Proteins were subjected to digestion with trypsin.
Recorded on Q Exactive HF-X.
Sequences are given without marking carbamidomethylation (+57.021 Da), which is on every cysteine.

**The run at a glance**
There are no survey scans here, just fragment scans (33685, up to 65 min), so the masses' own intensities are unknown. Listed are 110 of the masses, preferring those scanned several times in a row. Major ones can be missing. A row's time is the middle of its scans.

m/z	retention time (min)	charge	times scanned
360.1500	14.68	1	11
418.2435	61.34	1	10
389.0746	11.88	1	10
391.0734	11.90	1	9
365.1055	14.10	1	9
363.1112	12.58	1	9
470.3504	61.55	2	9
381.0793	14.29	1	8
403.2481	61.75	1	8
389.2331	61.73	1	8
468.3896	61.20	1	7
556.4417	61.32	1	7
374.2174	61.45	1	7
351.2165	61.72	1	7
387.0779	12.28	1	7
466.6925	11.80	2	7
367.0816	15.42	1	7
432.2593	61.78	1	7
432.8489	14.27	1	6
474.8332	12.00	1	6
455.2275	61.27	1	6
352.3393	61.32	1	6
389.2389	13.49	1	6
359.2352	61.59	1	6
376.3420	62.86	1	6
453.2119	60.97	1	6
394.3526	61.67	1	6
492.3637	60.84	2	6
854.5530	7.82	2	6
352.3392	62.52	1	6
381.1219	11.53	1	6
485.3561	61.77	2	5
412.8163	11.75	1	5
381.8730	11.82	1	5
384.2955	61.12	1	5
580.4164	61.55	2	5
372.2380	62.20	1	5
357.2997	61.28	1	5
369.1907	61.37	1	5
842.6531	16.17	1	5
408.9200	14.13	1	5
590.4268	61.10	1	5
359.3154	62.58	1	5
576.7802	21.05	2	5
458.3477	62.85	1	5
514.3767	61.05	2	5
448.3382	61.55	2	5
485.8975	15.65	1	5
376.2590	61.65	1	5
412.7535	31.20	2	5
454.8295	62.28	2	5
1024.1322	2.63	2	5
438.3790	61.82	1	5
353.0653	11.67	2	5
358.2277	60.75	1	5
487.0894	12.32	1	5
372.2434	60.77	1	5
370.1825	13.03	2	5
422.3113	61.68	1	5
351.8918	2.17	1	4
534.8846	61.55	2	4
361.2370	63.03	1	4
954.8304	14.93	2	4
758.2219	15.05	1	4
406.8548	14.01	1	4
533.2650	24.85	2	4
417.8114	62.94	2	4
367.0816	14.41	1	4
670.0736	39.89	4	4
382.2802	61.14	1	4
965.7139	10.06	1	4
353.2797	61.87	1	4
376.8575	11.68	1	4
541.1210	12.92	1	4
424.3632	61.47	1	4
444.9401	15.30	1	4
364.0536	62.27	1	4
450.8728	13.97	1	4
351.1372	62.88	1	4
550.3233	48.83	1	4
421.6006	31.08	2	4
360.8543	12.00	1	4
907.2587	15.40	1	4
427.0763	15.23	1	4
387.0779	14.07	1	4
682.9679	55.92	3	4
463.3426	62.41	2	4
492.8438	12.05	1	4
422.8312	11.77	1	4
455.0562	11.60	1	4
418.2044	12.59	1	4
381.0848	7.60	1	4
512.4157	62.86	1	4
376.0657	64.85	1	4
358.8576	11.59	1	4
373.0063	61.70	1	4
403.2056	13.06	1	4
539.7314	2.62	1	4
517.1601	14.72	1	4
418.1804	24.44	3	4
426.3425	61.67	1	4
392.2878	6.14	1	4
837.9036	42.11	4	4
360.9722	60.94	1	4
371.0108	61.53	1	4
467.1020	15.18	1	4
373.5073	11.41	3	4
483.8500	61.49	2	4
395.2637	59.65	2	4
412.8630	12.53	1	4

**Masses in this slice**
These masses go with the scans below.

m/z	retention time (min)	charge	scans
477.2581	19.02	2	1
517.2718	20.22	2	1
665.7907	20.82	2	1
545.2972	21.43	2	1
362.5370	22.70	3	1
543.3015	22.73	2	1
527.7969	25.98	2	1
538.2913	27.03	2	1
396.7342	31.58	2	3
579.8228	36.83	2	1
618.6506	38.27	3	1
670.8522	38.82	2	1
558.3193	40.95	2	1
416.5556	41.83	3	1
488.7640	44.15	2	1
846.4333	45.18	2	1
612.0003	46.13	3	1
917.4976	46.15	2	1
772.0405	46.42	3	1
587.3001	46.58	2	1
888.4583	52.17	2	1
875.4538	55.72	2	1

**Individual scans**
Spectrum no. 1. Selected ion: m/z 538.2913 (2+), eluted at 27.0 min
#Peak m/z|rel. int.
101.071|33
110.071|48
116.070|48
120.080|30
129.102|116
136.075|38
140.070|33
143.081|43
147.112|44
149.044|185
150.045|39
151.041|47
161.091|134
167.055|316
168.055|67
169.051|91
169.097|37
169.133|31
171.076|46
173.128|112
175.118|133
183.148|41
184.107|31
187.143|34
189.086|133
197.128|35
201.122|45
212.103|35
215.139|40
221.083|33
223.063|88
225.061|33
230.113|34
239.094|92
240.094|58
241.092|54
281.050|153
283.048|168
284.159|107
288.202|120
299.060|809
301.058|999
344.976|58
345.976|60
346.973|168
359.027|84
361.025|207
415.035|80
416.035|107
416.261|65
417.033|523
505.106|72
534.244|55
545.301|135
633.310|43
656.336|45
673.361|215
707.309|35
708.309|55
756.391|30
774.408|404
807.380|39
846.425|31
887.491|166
Ions assigned: 101.071 Q immonium, 161.091 a(2), 171.076 b(2)-H2O, 175.118 y(1), 189.086 b(2), 284.159 b(3)-H2O, 288.202 y(2), 416.261 y(3), 545.301 y(4), 656.336 y(5)-NH3, 673.361 y(5), 756.391 y(6)-H2O, 774.408 y(6), 887.491 y(7)
Top hit: TSLTQEQLR
Confidence: very strong, 99%

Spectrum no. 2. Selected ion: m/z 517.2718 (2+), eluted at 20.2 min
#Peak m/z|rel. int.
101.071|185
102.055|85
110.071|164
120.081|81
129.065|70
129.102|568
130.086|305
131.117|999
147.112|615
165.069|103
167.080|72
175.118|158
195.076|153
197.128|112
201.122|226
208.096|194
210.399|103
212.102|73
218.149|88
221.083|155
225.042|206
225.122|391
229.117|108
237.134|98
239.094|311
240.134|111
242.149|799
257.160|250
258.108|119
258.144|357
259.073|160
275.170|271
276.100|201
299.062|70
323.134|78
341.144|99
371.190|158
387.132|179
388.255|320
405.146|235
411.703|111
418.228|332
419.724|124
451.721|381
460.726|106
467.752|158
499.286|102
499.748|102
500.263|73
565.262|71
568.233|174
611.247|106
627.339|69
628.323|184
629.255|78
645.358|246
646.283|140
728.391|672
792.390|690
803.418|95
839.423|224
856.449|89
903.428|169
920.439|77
Ions assigned: 101.071 Q immonium, 102.055 E immonium, 129.102 y(1)-H2O, 130.086 y(1)-NH3, 147.112 y(1), 225.122 b(2)-NH3, 242.149 b(2), 257.160 y(2)-H2O, 258.144 y(2)-NH3, 275.170 y(2), 371.190 QEL internal, 388.255 y(3), 451.721 y(7)-H2O^2, 460.726 y(7)^2, 499.286 y(4)-H2O, 500.263 y(4)-NH3, 627.339 y(5)-H2O, 628.323 y(5)-NH3, 629.255 b(5)-NH3, 645.358 y(5), 646.283 b(5), 728.391 y(6)-CH4SO, 792.390 y(6), 856.449 y(7)-CH4SO, 903.428 y(7)-NH3, 920.439 y(7)
Top hit: LQM(+15.99)QELQK
Confidence: very strong, 99%

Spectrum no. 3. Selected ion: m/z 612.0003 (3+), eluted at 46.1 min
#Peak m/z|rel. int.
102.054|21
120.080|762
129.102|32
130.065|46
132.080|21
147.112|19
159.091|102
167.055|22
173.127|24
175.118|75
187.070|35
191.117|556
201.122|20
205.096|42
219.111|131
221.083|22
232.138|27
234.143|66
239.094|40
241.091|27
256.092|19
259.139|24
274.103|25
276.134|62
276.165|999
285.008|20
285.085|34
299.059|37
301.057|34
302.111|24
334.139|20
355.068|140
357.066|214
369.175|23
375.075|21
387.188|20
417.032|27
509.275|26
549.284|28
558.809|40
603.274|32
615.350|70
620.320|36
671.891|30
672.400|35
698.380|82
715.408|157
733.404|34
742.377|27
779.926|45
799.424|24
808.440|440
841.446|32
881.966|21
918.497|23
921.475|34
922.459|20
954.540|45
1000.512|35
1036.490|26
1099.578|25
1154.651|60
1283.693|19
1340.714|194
Ions assigned: 102.054 E immonium, 120.080 F immonium, 173.127 SL-CO internal, 175.118 y(1), 187.070 GE internal, 191.117 a(2), 201.122 SL internal, 205.096 FG internal, 219.111 b(2), 256.092 GES-H2O internal, 259.139 y(2)-NH3, 274.103 GES internal, 276.134 b(3), 276.165 y(2), 334.139 FGE internal, 387.188 GESL internal, 509.275 y(8)^2, 558.809 y(9)^2, 615.350 y(10)^2, 671.891 y(11)^2, 698.380 y(6), 715.408 y(12)^2, 799.424 b(8)-H2O, 808.440 y(14)^2, 881.966 y(15)^2, 1000.512 y(8)-NH3, 1099.578 y(9)-NH3
Top hit: AFGESLLVYRPPIDTR
Confidence: very strong, 99%
Likely co-fragmented peptide: WDGMLASLDSK, charge 2, m/z 611.79; its peaks: 147.112 y(1), 234.143 y(2), 302.111 b(2), 549.284 y(5), 620.320 y(6), 733.404 y(7), 1036.490 y(10)

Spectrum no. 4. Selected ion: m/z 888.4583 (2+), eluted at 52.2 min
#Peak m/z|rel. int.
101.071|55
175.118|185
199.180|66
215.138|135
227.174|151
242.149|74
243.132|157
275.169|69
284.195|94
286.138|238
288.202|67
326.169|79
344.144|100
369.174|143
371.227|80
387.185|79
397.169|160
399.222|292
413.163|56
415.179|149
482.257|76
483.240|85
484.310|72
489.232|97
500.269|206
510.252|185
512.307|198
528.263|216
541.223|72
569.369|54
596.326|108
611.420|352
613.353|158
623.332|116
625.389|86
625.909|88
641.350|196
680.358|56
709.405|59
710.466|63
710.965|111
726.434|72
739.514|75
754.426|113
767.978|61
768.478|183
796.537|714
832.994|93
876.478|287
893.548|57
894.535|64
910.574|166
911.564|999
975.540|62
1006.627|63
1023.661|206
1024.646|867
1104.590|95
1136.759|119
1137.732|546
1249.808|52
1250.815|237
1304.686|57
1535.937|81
Ions assigned: 101.071 Q immonium, 275.169 y(3), 344.144 b(3), 371.227 y(4)-NH3, 541.223 b(5)-H2O, 680.358 y(6), 876.478 y(8), 975.540 y(9), 1104.590 y(10)
Top hit: DDIQSIEVPVEYIAGK
Confidence: strong, 90%

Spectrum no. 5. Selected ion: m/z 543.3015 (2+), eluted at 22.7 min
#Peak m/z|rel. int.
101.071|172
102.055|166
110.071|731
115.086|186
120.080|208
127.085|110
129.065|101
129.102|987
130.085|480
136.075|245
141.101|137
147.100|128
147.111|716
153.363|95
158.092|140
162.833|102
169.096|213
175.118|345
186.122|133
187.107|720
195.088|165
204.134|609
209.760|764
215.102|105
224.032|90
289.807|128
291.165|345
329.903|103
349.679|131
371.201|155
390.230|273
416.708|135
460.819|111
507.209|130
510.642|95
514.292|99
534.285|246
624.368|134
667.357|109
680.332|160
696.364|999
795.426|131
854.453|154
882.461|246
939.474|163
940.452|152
Ions assigned: 129.102 y(1)-H2O, 130.085 y(1)-NH3, 147.111 y(1), 186.122 y(2)-H2O, 187.107 a(2), 204.134 y(2), 215.102 b(2), 291.165 y(3), 371.201 b(3), 390.230 y(4), 534.285 p-H2O^2, 696.364 b(6), 795.426 b(7), 854.453 y(8)-NH3, 882.461 b(8), 939.474 b(9)
Top hit: VDRPLDVSGK
Confidence: very strong, 99%

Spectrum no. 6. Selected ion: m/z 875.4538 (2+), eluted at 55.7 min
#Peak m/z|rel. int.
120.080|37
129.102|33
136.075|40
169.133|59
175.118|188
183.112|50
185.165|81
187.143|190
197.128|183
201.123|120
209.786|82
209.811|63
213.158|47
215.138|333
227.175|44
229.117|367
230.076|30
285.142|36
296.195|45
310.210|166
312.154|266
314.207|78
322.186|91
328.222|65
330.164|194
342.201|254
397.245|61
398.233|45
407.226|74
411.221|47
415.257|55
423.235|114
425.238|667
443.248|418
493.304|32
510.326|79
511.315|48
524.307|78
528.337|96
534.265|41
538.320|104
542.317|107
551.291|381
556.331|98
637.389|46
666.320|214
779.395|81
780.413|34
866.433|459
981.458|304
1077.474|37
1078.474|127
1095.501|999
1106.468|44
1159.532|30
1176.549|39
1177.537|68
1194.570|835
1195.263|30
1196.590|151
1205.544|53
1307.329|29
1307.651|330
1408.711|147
Ions assigned: 120.080 F immonium, 175.118 y(1), 185.165 LV-CO internal, 187.143 LT-CO internal, 197.128 LT-H2O internal, 201.123 a(2), 213.158 LV internal, 215.138 LT internal, 229.117 b(2), 230.076 ND internal, 310.210 LTL-H2O internal, 312.154 DLT-H2O internal, 314.207 a(3), 322.186 y(2), 328.222 LTL internal, 330.164 DLT internal, 342.201 b(3), 423.235 y(3), 425.238 b(4)-H2O, 443.248 b(4), 528.337 a(5), 534.265 y(4)-NH3, 538.320 b(5)-H2O, 551.291 y(4), 556.331 b(5), 637.389 b(6)-H2O, 666.320 y(5), 779.395 y(6), 866.433 y(7), 981.458 y(8), 1078.474 y(9)-NH3, 1095.501 y(9), 1176.549 y(10)-H2O, 1177.537 y(10)-NH3, 1194.570 y(10), 1307.651 y(11), 1408.711 y(12)
Top hit: LDLTLVNDSIDQTFR
Confidence: very strong, 99%

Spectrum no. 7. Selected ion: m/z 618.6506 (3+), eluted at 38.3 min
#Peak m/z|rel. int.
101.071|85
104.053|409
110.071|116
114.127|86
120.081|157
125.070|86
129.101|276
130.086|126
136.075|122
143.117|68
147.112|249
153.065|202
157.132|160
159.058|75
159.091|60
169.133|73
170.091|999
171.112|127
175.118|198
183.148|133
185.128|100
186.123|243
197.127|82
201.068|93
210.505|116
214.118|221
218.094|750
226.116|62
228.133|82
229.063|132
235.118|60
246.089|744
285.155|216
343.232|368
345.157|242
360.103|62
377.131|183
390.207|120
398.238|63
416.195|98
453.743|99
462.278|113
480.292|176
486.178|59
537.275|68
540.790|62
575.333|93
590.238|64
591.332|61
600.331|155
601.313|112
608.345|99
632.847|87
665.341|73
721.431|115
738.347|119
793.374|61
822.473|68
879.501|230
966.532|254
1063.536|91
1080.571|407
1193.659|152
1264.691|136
Ions assigned: 101.071 Q immonium, 104.053 M immonium, 110.071 H immonium, 129.101 y(1)-H2O, 130.086 y(1)-NH3, 143.117 VA-CO internal, 147.112 y(1), 157.132 AL-CO internal, 169.133 PV-CO internal, 171.112 VA internal, 185.128 AL internal, 186.123 NV-CO internal, 197.127 PV internal, 214.118 NV internal, 218.094 a(2), 228.133 LN internal, 229.063 b(2)-NH3, 235.118 HP internal, 246.089 b(2), 285.155 NVA internal, 343.232 y(3), 345.157 MNV internal, 360.103 b(3)-NH3, 377.131 b(3), 398.238 NVAL internal, 416.195 MNVA internal, 462.278 y(4)-H2O, 480.292 y(4), 540.790 y(10)^2, 590.238 b(5), 608.345 y(5), 632.847 y(12)^2, 721.431 y(6), 822.473 y(7), 879.501 y(8), 966.532 y(9), 1063.536 y(10)-NH3, 1080.571 y(10), 1193.659 y(11), 1264.691 y(12)
Top hit: NMMNVALNSGTLQHPVK
Confidence: very strong, 99%

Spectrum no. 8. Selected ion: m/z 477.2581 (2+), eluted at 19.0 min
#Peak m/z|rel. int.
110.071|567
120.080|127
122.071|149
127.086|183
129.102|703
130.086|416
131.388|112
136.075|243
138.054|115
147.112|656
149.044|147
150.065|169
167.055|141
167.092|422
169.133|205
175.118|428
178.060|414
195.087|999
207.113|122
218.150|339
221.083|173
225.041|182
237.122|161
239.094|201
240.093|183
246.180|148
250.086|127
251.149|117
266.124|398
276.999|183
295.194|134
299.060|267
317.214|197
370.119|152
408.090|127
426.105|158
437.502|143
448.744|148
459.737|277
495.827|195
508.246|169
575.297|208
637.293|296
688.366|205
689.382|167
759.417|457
Ions assigned: 110.071 H immonium, 129.102 y(1)-H2O, 130.086 y(1)-NH3, 147.112 y(1), 167.092 a(2), 195.087 b(2), 218.150 y(2), 266.124 b(3), 317.214 y(3), 448.744 y(8)^2, 508.246 b(5), 575.297 y(5), 637.293 b(6), 759.417 y(7)
Top hit: GHALEEVAK
Confidence: very strong, 99%

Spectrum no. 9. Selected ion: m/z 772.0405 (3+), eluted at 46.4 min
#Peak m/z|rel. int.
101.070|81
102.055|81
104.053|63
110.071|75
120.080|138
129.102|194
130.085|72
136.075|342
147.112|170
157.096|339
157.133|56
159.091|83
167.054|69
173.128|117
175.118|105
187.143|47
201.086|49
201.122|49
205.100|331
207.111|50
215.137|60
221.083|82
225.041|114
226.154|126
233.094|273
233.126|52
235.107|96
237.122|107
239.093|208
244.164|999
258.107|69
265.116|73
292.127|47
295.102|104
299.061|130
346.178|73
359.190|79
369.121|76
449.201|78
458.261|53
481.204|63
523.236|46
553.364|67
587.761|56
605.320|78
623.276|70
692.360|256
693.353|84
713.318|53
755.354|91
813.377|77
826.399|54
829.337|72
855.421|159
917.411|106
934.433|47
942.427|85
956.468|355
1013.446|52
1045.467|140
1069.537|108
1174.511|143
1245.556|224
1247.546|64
Ions assigned: 101.070 Q immonium, 102.055 E immonium, 104.053 M immonium, 110.071 H immonium, 120.080 F immonium, 129.102 y(1)-H2O, 130.085 y(1)-NH3, 136.075 Y immonium, 147.112 y(1), 187.143 IT-CO internal, 201.086 EA internal, 205.100 a(2), 207.111 SF-CO internal, 215.137 IT internal, 226.154 y(2)-H2O, 233.094 b(2), 235.107 SF internal, 237.122 TY-CO internal, 244.164 y(2), 258.107 QE internal, 265.116 TY internal, 292.127 YQ internal, 346.178 b(3), 359.190 y(3), 449.201 SFVD internal, 458.261 y(4), 523.236 b(9)^2, 587.761 b(10)^2, 605.320 y(5), 623.276 b(11)^2, 692.360 y(6), 855.421 y(7), 917.411 b(8), 956.468 y(8), 1045.467 b(9), 1069.537 y(9), 1174.511 b(10), 1245.556 b(11)
Top hit: TMLVDHGYQEAITYSFVDPK
Confidence: very strong, 99%

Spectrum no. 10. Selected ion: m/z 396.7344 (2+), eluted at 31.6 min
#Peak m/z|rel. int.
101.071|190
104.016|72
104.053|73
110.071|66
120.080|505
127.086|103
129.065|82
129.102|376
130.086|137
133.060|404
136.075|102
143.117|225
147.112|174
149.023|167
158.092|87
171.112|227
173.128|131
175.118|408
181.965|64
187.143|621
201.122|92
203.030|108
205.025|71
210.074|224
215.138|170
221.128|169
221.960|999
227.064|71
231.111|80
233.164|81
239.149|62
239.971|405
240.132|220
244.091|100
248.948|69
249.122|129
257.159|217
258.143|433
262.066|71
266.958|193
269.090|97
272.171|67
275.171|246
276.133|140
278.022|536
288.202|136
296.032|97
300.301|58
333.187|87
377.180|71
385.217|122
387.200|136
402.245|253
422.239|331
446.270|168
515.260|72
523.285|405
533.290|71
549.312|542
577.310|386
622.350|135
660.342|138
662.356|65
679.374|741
Ions assigned: 101.071 Q immonium, 120.080 F immonium, 129.102 y(1)-H2O, 130.086 y(1)-NH3, 143.117 a(2), 147.112 y(1), 171.112 b(2), 257.159 y(2)-H2O, 258.143 y(2)-NH3, 275.171 y(2), 377.180 TFQ internal, 422.239 y(3), 523.285 y(4), 622.350 y(5), 662.356 y(6)-NH3, 679.374 y(6)
Top hit: LGVTFQK
Confidence: very strong, 99%

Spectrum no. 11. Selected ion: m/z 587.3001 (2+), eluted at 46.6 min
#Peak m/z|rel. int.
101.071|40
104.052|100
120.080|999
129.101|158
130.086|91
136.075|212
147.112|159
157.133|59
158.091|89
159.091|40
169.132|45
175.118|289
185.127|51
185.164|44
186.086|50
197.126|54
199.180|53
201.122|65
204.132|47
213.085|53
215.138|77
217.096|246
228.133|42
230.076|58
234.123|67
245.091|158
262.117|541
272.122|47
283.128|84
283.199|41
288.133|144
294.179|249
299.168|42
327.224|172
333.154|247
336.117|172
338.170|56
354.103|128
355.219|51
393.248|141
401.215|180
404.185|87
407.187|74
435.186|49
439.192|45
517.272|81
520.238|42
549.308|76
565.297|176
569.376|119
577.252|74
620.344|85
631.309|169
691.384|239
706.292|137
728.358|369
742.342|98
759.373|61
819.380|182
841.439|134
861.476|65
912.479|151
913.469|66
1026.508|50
Ions assigned: 120.080 F immonium, 129.101 y(1)-H2O, 130.086 y(1)-NH3, 136.075 Y immonium, 147.112 y(1), 157.133 AL-CO internal, 158.091 NA-CO internal, 185.127 AL internal, 186.086 NA internal, 234.123 a(2), 245.091 b(2)-NH3, 262.117 b(2), 272.122 GDV internal, 294.179 y(2), 299.168 NAL internal, 333.154 b(3), 336.117 YGD internal, 393.248 y(3), 435.186 YGDV internal, 565.297 y(5), 728.358 y(6), 841.439 y(7), 912.479 y(8)
Top hit: FNALYGDVFK
Confidence: very strong, 99%

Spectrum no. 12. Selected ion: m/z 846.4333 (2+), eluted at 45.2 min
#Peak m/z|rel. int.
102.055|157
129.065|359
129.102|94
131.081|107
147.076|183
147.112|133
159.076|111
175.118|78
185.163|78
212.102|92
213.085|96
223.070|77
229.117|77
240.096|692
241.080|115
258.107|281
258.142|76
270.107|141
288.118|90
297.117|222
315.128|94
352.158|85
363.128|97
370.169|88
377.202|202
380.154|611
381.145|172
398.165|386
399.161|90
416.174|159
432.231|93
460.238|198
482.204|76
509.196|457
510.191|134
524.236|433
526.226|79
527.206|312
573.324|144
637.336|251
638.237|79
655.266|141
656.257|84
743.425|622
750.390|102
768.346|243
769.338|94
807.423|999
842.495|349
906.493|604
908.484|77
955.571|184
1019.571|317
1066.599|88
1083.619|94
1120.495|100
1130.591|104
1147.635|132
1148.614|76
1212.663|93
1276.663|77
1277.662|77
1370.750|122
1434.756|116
Ions assigned: 102.055 a(1), 129.102 y(1)-H2O, 131.081 GT-CO internal, 147.112 y(1), 159.076 GT internal, 240.096 b(2)-H2O, 241.080 b(2)-NH3, 258.107 b(2), 258.142 y(2)-H2O, 270.107 GTE-H2O internal, 288.118 GTE internal, 297.117 b(3)-H2O, 315.128 b(3), 377.202 y(3), 398.165 b(4)-H2O, 416.174 b(4), 460.238 y(4)-CH4SO, 524.236 y(4), 527.206 b(5)-H2O, 573.324 y(5)-CH4SO, 655.266 b(6)-H2O, 656.257 b(6)-NH3, 743.425 y(7)-CH4SO, 750.390 y(6), 768.346 b(7)-H2O, 769.338 b(7)-NH3, 807.423 y(7), 842.495 y(8)-CH4SO, 906.493 y(8), 955.571 y(9)-CH4SO, 1019.571 y(9), 1130.591 y(10)-NH3, 1147.635 y(10), 1276.663 y(11), 1277.662 y(11) isotope, 1370.750 y(13)-CH4SO, 1434.756 y(13)
Top hit: EQGTEQLVGLIM(+15.99)TEK
Confidence: very strong, 99%

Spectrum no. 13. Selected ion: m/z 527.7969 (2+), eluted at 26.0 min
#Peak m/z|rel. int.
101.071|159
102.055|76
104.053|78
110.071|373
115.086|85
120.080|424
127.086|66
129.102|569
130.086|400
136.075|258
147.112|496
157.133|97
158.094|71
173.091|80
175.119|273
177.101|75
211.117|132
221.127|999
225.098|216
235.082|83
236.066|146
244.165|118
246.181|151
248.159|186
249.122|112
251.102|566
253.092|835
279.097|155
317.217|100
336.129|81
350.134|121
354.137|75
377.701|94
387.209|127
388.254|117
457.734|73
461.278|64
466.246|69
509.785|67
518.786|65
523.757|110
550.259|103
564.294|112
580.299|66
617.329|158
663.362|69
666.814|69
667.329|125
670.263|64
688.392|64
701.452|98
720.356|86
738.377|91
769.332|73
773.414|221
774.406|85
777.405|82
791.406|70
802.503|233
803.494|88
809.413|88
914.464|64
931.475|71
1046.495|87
Ions assigned: 110.071 H immonium, 129.102 y(1)-H2O, 130.086 y(1)-NH3, 147.112 y(1), 225.098 a(2), 235.082 b(2)-H2O, 244.165 y(5)^2, 246.181 y(2), 253.092 b(2), 317.217 y(3), 336.129 b(3)-H2O, 354.137 b(3), 388.254 y(4), 461.278 y(9)-H2O^2, 518.786 p-H2O^2, 550.259 b(5)-H2O, 701.452 y(7), 738.377 b(7), 791.406 b(8)-H2O, 802.503 y(8), 809.413 b(8)
Top hit: DHTTLVAAVK
Confidence: very strong, 99%

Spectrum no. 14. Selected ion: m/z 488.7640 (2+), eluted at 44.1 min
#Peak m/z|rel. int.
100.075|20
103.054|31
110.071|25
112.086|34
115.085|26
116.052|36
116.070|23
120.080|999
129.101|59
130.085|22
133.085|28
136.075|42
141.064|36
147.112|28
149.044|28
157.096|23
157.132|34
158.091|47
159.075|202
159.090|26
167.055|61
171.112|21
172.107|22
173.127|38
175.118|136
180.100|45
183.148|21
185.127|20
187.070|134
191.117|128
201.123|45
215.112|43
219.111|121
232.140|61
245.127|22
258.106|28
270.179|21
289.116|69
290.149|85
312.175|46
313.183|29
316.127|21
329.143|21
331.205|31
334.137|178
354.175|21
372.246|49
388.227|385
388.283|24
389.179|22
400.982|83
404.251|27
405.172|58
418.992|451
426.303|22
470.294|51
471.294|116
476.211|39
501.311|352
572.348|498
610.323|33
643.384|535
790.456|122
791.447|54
Ions assigned: 112.086 R-NH3 immonium, 120.080 F immonium, 129.101 GV-CO internal, 157.096 GV internal, 157.132 AL-CO internal, 158.091 y(1)-NH3, 159.075 a(2), 171.112 LG internal, 175.118 y(1), 185.127 AL internal, 187.070 b(2), 191.117 AF-CO internal, 215.112 y(2)-NH3, 219.111 AF internal, 232.140 y(2), 270.179 LGV internal, 290.149 AFA internal, 313.183 AALG internal, 316.127 b(3)-H2O, 331.205 y(3), 334.137 b(3), 388.227 y(4), 405.172 b(4), 476.211 b(5), 501.311 y(5), 572.348 y(6), 643.384 y(7), 790.456 y(8)
Top hit: DAFAALGVGR
Confidence: very strong, 99%

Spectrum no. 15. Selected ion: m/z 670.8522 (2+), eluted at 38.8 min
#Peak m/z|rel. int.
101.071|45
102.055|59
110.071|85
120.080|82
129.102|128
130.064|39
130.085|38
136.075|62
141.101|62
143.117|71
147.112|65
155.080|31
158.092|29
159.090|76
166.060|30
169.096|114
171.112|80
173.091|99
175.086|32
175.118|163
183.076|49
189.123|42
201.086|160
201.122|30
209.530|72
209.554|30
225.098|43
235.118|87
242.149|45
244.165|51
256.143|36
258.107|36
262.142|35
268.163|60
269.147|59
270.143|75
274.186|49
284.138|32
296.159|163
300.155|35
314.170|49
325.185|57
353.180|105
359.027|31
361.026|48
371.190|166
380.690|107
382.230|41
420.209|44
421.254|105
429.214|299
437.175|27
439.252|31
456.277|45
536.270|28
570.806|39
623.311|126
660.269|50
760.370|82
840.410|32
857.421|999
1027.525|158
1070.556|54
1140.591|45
Ions assigned: 102.055 a(1), 110.071 H immonium, 120.080 F immonium, 143.117 LG-CO internal, 158.092 y(1)-NH3, 171.112 LG internal, 173.091 a(2), 175.118 y(1), 183.076 b(2)-H2O, 201.086 b(2), 225.098 HS internal, 235.118 PH internal, 242.149 ALG internal, 268.163 GLP internal, 296.159 b(3)-H2O, 314.170 b(3), 353.180 b(4)-H2O, 371.190 b(4), 380.690 y(6)^2, 420.209 y(7)-H2O^2, 421.254 y(3), 429.214 y(7)^2, 437.175 PHSD internal, 570.806 y(10)^2, 623.311 y(5), 760.370 y(6), 857.421 y(7), 1027.525 y(9)
Top hit: EALGLPHSDVFR
Confidence: very strong, 99%

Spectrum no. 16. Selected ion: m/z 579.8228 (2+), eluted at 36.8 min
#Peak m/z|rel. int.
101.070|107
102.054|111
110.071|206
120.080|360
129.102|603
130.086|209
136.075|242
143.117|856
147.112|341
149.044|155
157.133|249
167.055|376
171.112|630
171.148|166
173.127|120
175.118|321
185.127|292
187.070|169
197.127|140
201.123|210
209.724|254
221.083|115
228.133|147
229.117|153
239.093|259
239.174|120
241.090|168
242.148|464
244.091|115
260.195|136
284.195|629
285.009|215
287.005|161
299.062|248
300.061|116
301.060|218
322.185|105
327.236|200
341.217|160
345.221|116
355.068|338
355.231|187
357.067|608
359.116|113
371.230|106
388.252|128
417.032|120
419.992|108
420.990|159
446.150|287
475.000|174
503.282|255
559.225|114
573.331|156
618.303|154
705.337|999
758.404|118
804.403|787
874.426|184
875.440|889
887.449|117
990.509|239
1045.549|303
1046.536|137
Ions assigned: 101.070 Q immonium, 129.102 y(1)-H2O, 130.086 y(1)-NH3, 143.117 a(2), 147.112 y(1), 171.112 b(2), 242.148 GLA internal, 260.195 y(2), 284.195 b(3), 327.236 a(4), 341.217 GLAV internal, 355.231 b(4), 359.116 DDQ internal, 371.230 y(3)-NH3, 388.252 y(3), 446.150 SDDQ internal, 503.282 y(4), 618.303 y(5), 705.337 y(6), 804.403 y(7), 875.440 y(8), 1045.549 y(10)
Top hit: LGLAVSDDQIK
Confidence: very strong, 99%

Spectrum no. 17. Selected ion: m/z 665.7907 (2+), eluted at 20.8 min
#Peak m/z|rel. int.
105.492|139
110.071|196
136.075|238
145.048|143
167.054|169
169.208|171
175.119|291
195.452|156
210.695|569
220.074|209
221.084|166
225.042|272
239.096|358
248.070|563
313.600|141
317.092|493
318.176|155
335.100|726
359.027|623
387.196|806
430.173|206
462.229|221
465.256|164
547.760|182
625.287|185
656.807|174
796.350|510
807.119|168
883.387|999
Ions assigned: no assignments
Top hit: no reliable match

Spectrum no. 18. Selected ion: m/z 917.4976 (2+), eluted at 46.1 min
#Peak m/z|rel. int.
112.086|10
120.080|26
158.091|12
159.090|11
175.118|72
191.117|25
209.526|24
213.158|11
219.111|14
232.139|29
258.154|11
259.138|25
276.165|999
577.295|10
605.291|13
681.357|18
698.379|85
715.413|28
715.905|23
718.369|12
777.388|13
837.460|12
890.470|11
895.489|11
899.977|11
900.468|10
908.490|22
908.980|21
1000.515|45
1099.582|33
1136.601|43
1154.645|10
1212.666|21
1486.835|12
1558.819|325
Same neutral mass as scan 3, at another charge and at about the same time. Shared peaks include that scan's b(2), y(1), y(2), y(6) and y(12)^2.
Ions assigned: 112.086 R-NH3 immonium, 120.080 F immonium, 158.091 y(1)-NH3, 175.118 y(1), 191.117 a(2), 213.158 LV internal, 219.111 b(2), 258.154 y(2)-H2O, 259.138 y(2)-NH3, 276.165 y(2), 577.295 a(6), 605.291 b(6), 681.357 y(6)-NH3, 698.379 y(6), 715.413 y(12)^2, 718.369 b(7), 837.460 y(7)-NH3, 908.490 p-H2O^2, 908.980 p-NH3^2, 1000.515 y(8)-NH3, 1099.582 y(9)-NH3, 1136.601 b(10), 1212.666 y(10)-NH3, 1558.819 b(14)
Top hit: AFGESLLVYRPPIDTR
Confidence: strong, 90%

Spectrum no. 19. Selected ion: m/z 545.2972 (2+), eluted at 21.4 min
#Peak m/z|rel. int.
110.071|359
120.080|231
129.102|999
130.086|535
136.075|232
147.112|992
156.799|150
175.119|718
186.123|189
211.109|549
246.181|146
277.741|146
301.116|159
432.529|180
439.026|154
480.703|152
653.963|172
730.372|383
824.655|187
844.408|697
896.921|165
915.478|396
Ions assigned: no assignments
Top hit: no reliable match

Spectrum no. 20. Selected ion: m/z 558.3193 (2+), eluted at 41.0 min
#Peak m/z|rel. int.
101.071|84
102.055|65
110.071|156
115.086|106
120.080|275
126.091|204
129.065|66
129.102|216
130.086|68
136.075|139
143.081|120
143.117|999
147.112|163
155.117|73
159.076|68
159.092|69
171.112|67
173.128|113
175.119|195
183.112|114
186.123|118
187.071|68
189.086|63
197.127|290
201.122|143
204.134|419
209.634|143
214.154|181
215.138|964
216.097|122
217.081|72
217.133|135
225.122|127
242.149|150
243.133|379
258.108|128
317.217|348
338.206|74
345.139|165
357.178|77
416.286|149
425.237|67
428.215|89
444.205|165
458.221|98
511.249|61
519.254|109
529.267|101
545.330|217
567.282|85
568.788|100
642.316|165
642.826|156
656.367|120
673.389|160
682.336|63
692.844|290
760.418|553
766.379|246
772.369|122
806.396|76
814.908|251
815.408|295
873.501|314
Ions assigned: 101.071 Q immonium, 102.055 a(1), 129.102 y(1)-H2O, 130.086 y(1)-NH3, 147.112 y(1), 186.123 y(2)-H2O, 204.134 y(2), 215.138 a(2), 225.122 b(2)-H2O, 243.133 b(2), 317.217 y(3), 338.206 b(3)-H2O, 345.139 SQE internal, 357.178 QEV internal, 416.286 y(4), 425.237 b(4)-H2O, 444.205 SQEV internal, 458.221 LSQE internal, 545.330 y(5), 673.389 y(6), 682.336 b(6)-H2O, 760.418 y(7), 873.501 y(8)
Top hit: ELLSQEVLGK
Confidence: very strong, 99%

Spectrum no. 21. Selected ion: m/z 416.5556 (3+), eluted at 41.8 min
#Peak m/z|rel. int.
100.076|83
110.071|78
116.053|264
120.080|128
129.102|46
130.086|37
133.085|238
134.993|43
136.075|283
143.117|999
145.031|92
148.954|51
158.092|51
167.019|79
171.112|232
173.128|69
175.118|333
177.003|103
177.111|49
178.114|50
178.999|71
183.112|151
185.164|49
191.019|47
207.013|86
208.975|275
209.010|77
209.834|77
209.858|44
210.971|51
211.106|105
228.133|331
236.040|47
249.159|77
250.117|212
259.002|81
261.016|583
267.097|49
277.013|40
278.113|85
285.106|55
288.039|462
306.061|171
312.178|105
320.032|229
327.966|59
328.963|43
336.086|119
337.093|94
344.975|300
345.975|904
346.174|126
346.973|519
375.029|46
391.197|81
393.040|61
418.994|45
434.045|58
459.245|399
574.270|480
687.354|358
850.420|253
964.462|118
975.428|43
Ions assigned: 110.071 H immonium, 120.080 F immonium, 136.075 Y immonium, 143.117 a(2), 158.092 y(1)-NH3, 171.112 b(2), 175.118 y(1), 312.178 y(2), 391.197 LNY internal, 459.245 y(3), 574.270 y(4), 687.354 y(5), 850.420 y(6), 964.462 y(7)
Top hit: AVLNYLDFHR
Confidence: very strong, 99%

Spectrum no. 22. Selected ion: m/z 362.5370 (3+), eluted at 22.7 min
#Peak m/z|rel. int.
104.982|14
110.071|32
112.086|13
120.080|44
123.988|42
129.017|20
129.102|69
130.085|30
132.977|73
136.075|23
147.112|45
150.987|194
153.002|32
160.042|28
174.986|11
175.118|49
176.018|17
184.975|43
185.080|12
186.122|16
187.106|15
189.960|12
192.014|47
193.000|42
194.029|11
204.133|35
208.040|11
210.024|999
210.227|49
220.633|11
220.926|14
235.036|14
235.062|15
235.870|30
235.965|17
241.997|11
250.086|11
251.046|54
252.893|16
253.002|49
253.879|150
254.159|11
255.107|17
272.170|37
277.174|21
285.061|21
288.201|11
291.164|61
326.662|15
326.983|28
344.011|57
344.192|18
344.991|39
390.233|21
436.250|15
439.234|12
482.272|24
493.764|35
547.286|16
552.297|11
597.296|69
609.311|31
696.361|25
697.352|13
Same neutral mass as scan 5, at another charge and at about the same time. The peaks in common include that scan's b(6), y(1), y(2), y(3) and y(4).
Ions assigned: 112.086 R-NH3 immonium, 129.102 y(1)-H2O, 130.085 y(1)-NH3, 147.112 y(1), 186.122 y(2)-H2O, 187.106 a(2), 204.133 y(2), 291.164 y(3), 390.233 y(4), 436.250 y(8)^2, 493.764 y(9)^2, 696.361 b(6)
Top hit: VDRPLDVSGK
Confidence: strong, 90%

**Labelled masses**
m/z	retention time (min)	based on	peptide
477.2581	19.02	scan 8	GHALEEVAK
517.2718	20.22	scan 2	LQM(+15.99)QELQK
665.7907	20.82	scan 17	unassigned
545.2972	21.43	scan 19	unassigned
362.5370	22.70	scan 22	VDRPLDVSGK
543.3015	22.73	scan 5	VDRPLDVSGK
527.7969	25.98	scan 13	DHTTLVAAVK
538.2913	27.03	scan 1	TSLTQEQLR
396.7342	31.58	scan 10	LGVTFQK
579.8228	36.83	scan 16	LGLAVSDDQIK
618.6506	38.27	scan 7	NMMNVALNSGTLQHPVK
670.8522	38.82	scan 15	EALGLPHSDVFR
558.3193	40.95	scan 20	ELLSQEVLGK
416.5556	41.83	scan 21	AVLNYLDFHR
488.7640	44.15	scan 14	DAFAALGVGR
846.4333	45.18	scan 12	EQGTEQLVGLIM(+15.99)TEK
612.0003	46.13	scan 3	AFGESLLVYRPPIDTR
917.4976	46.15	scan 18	AFGESLLVYRPPIDTR
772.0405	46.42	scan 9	TMLVDHGYQEAITYSFVDPK
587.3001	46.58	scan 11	FNALYGDVFK
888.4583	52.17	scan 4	DDIQSIEVPVEYIAGK
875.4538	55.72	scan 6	LDLTLVNDSIDQTFR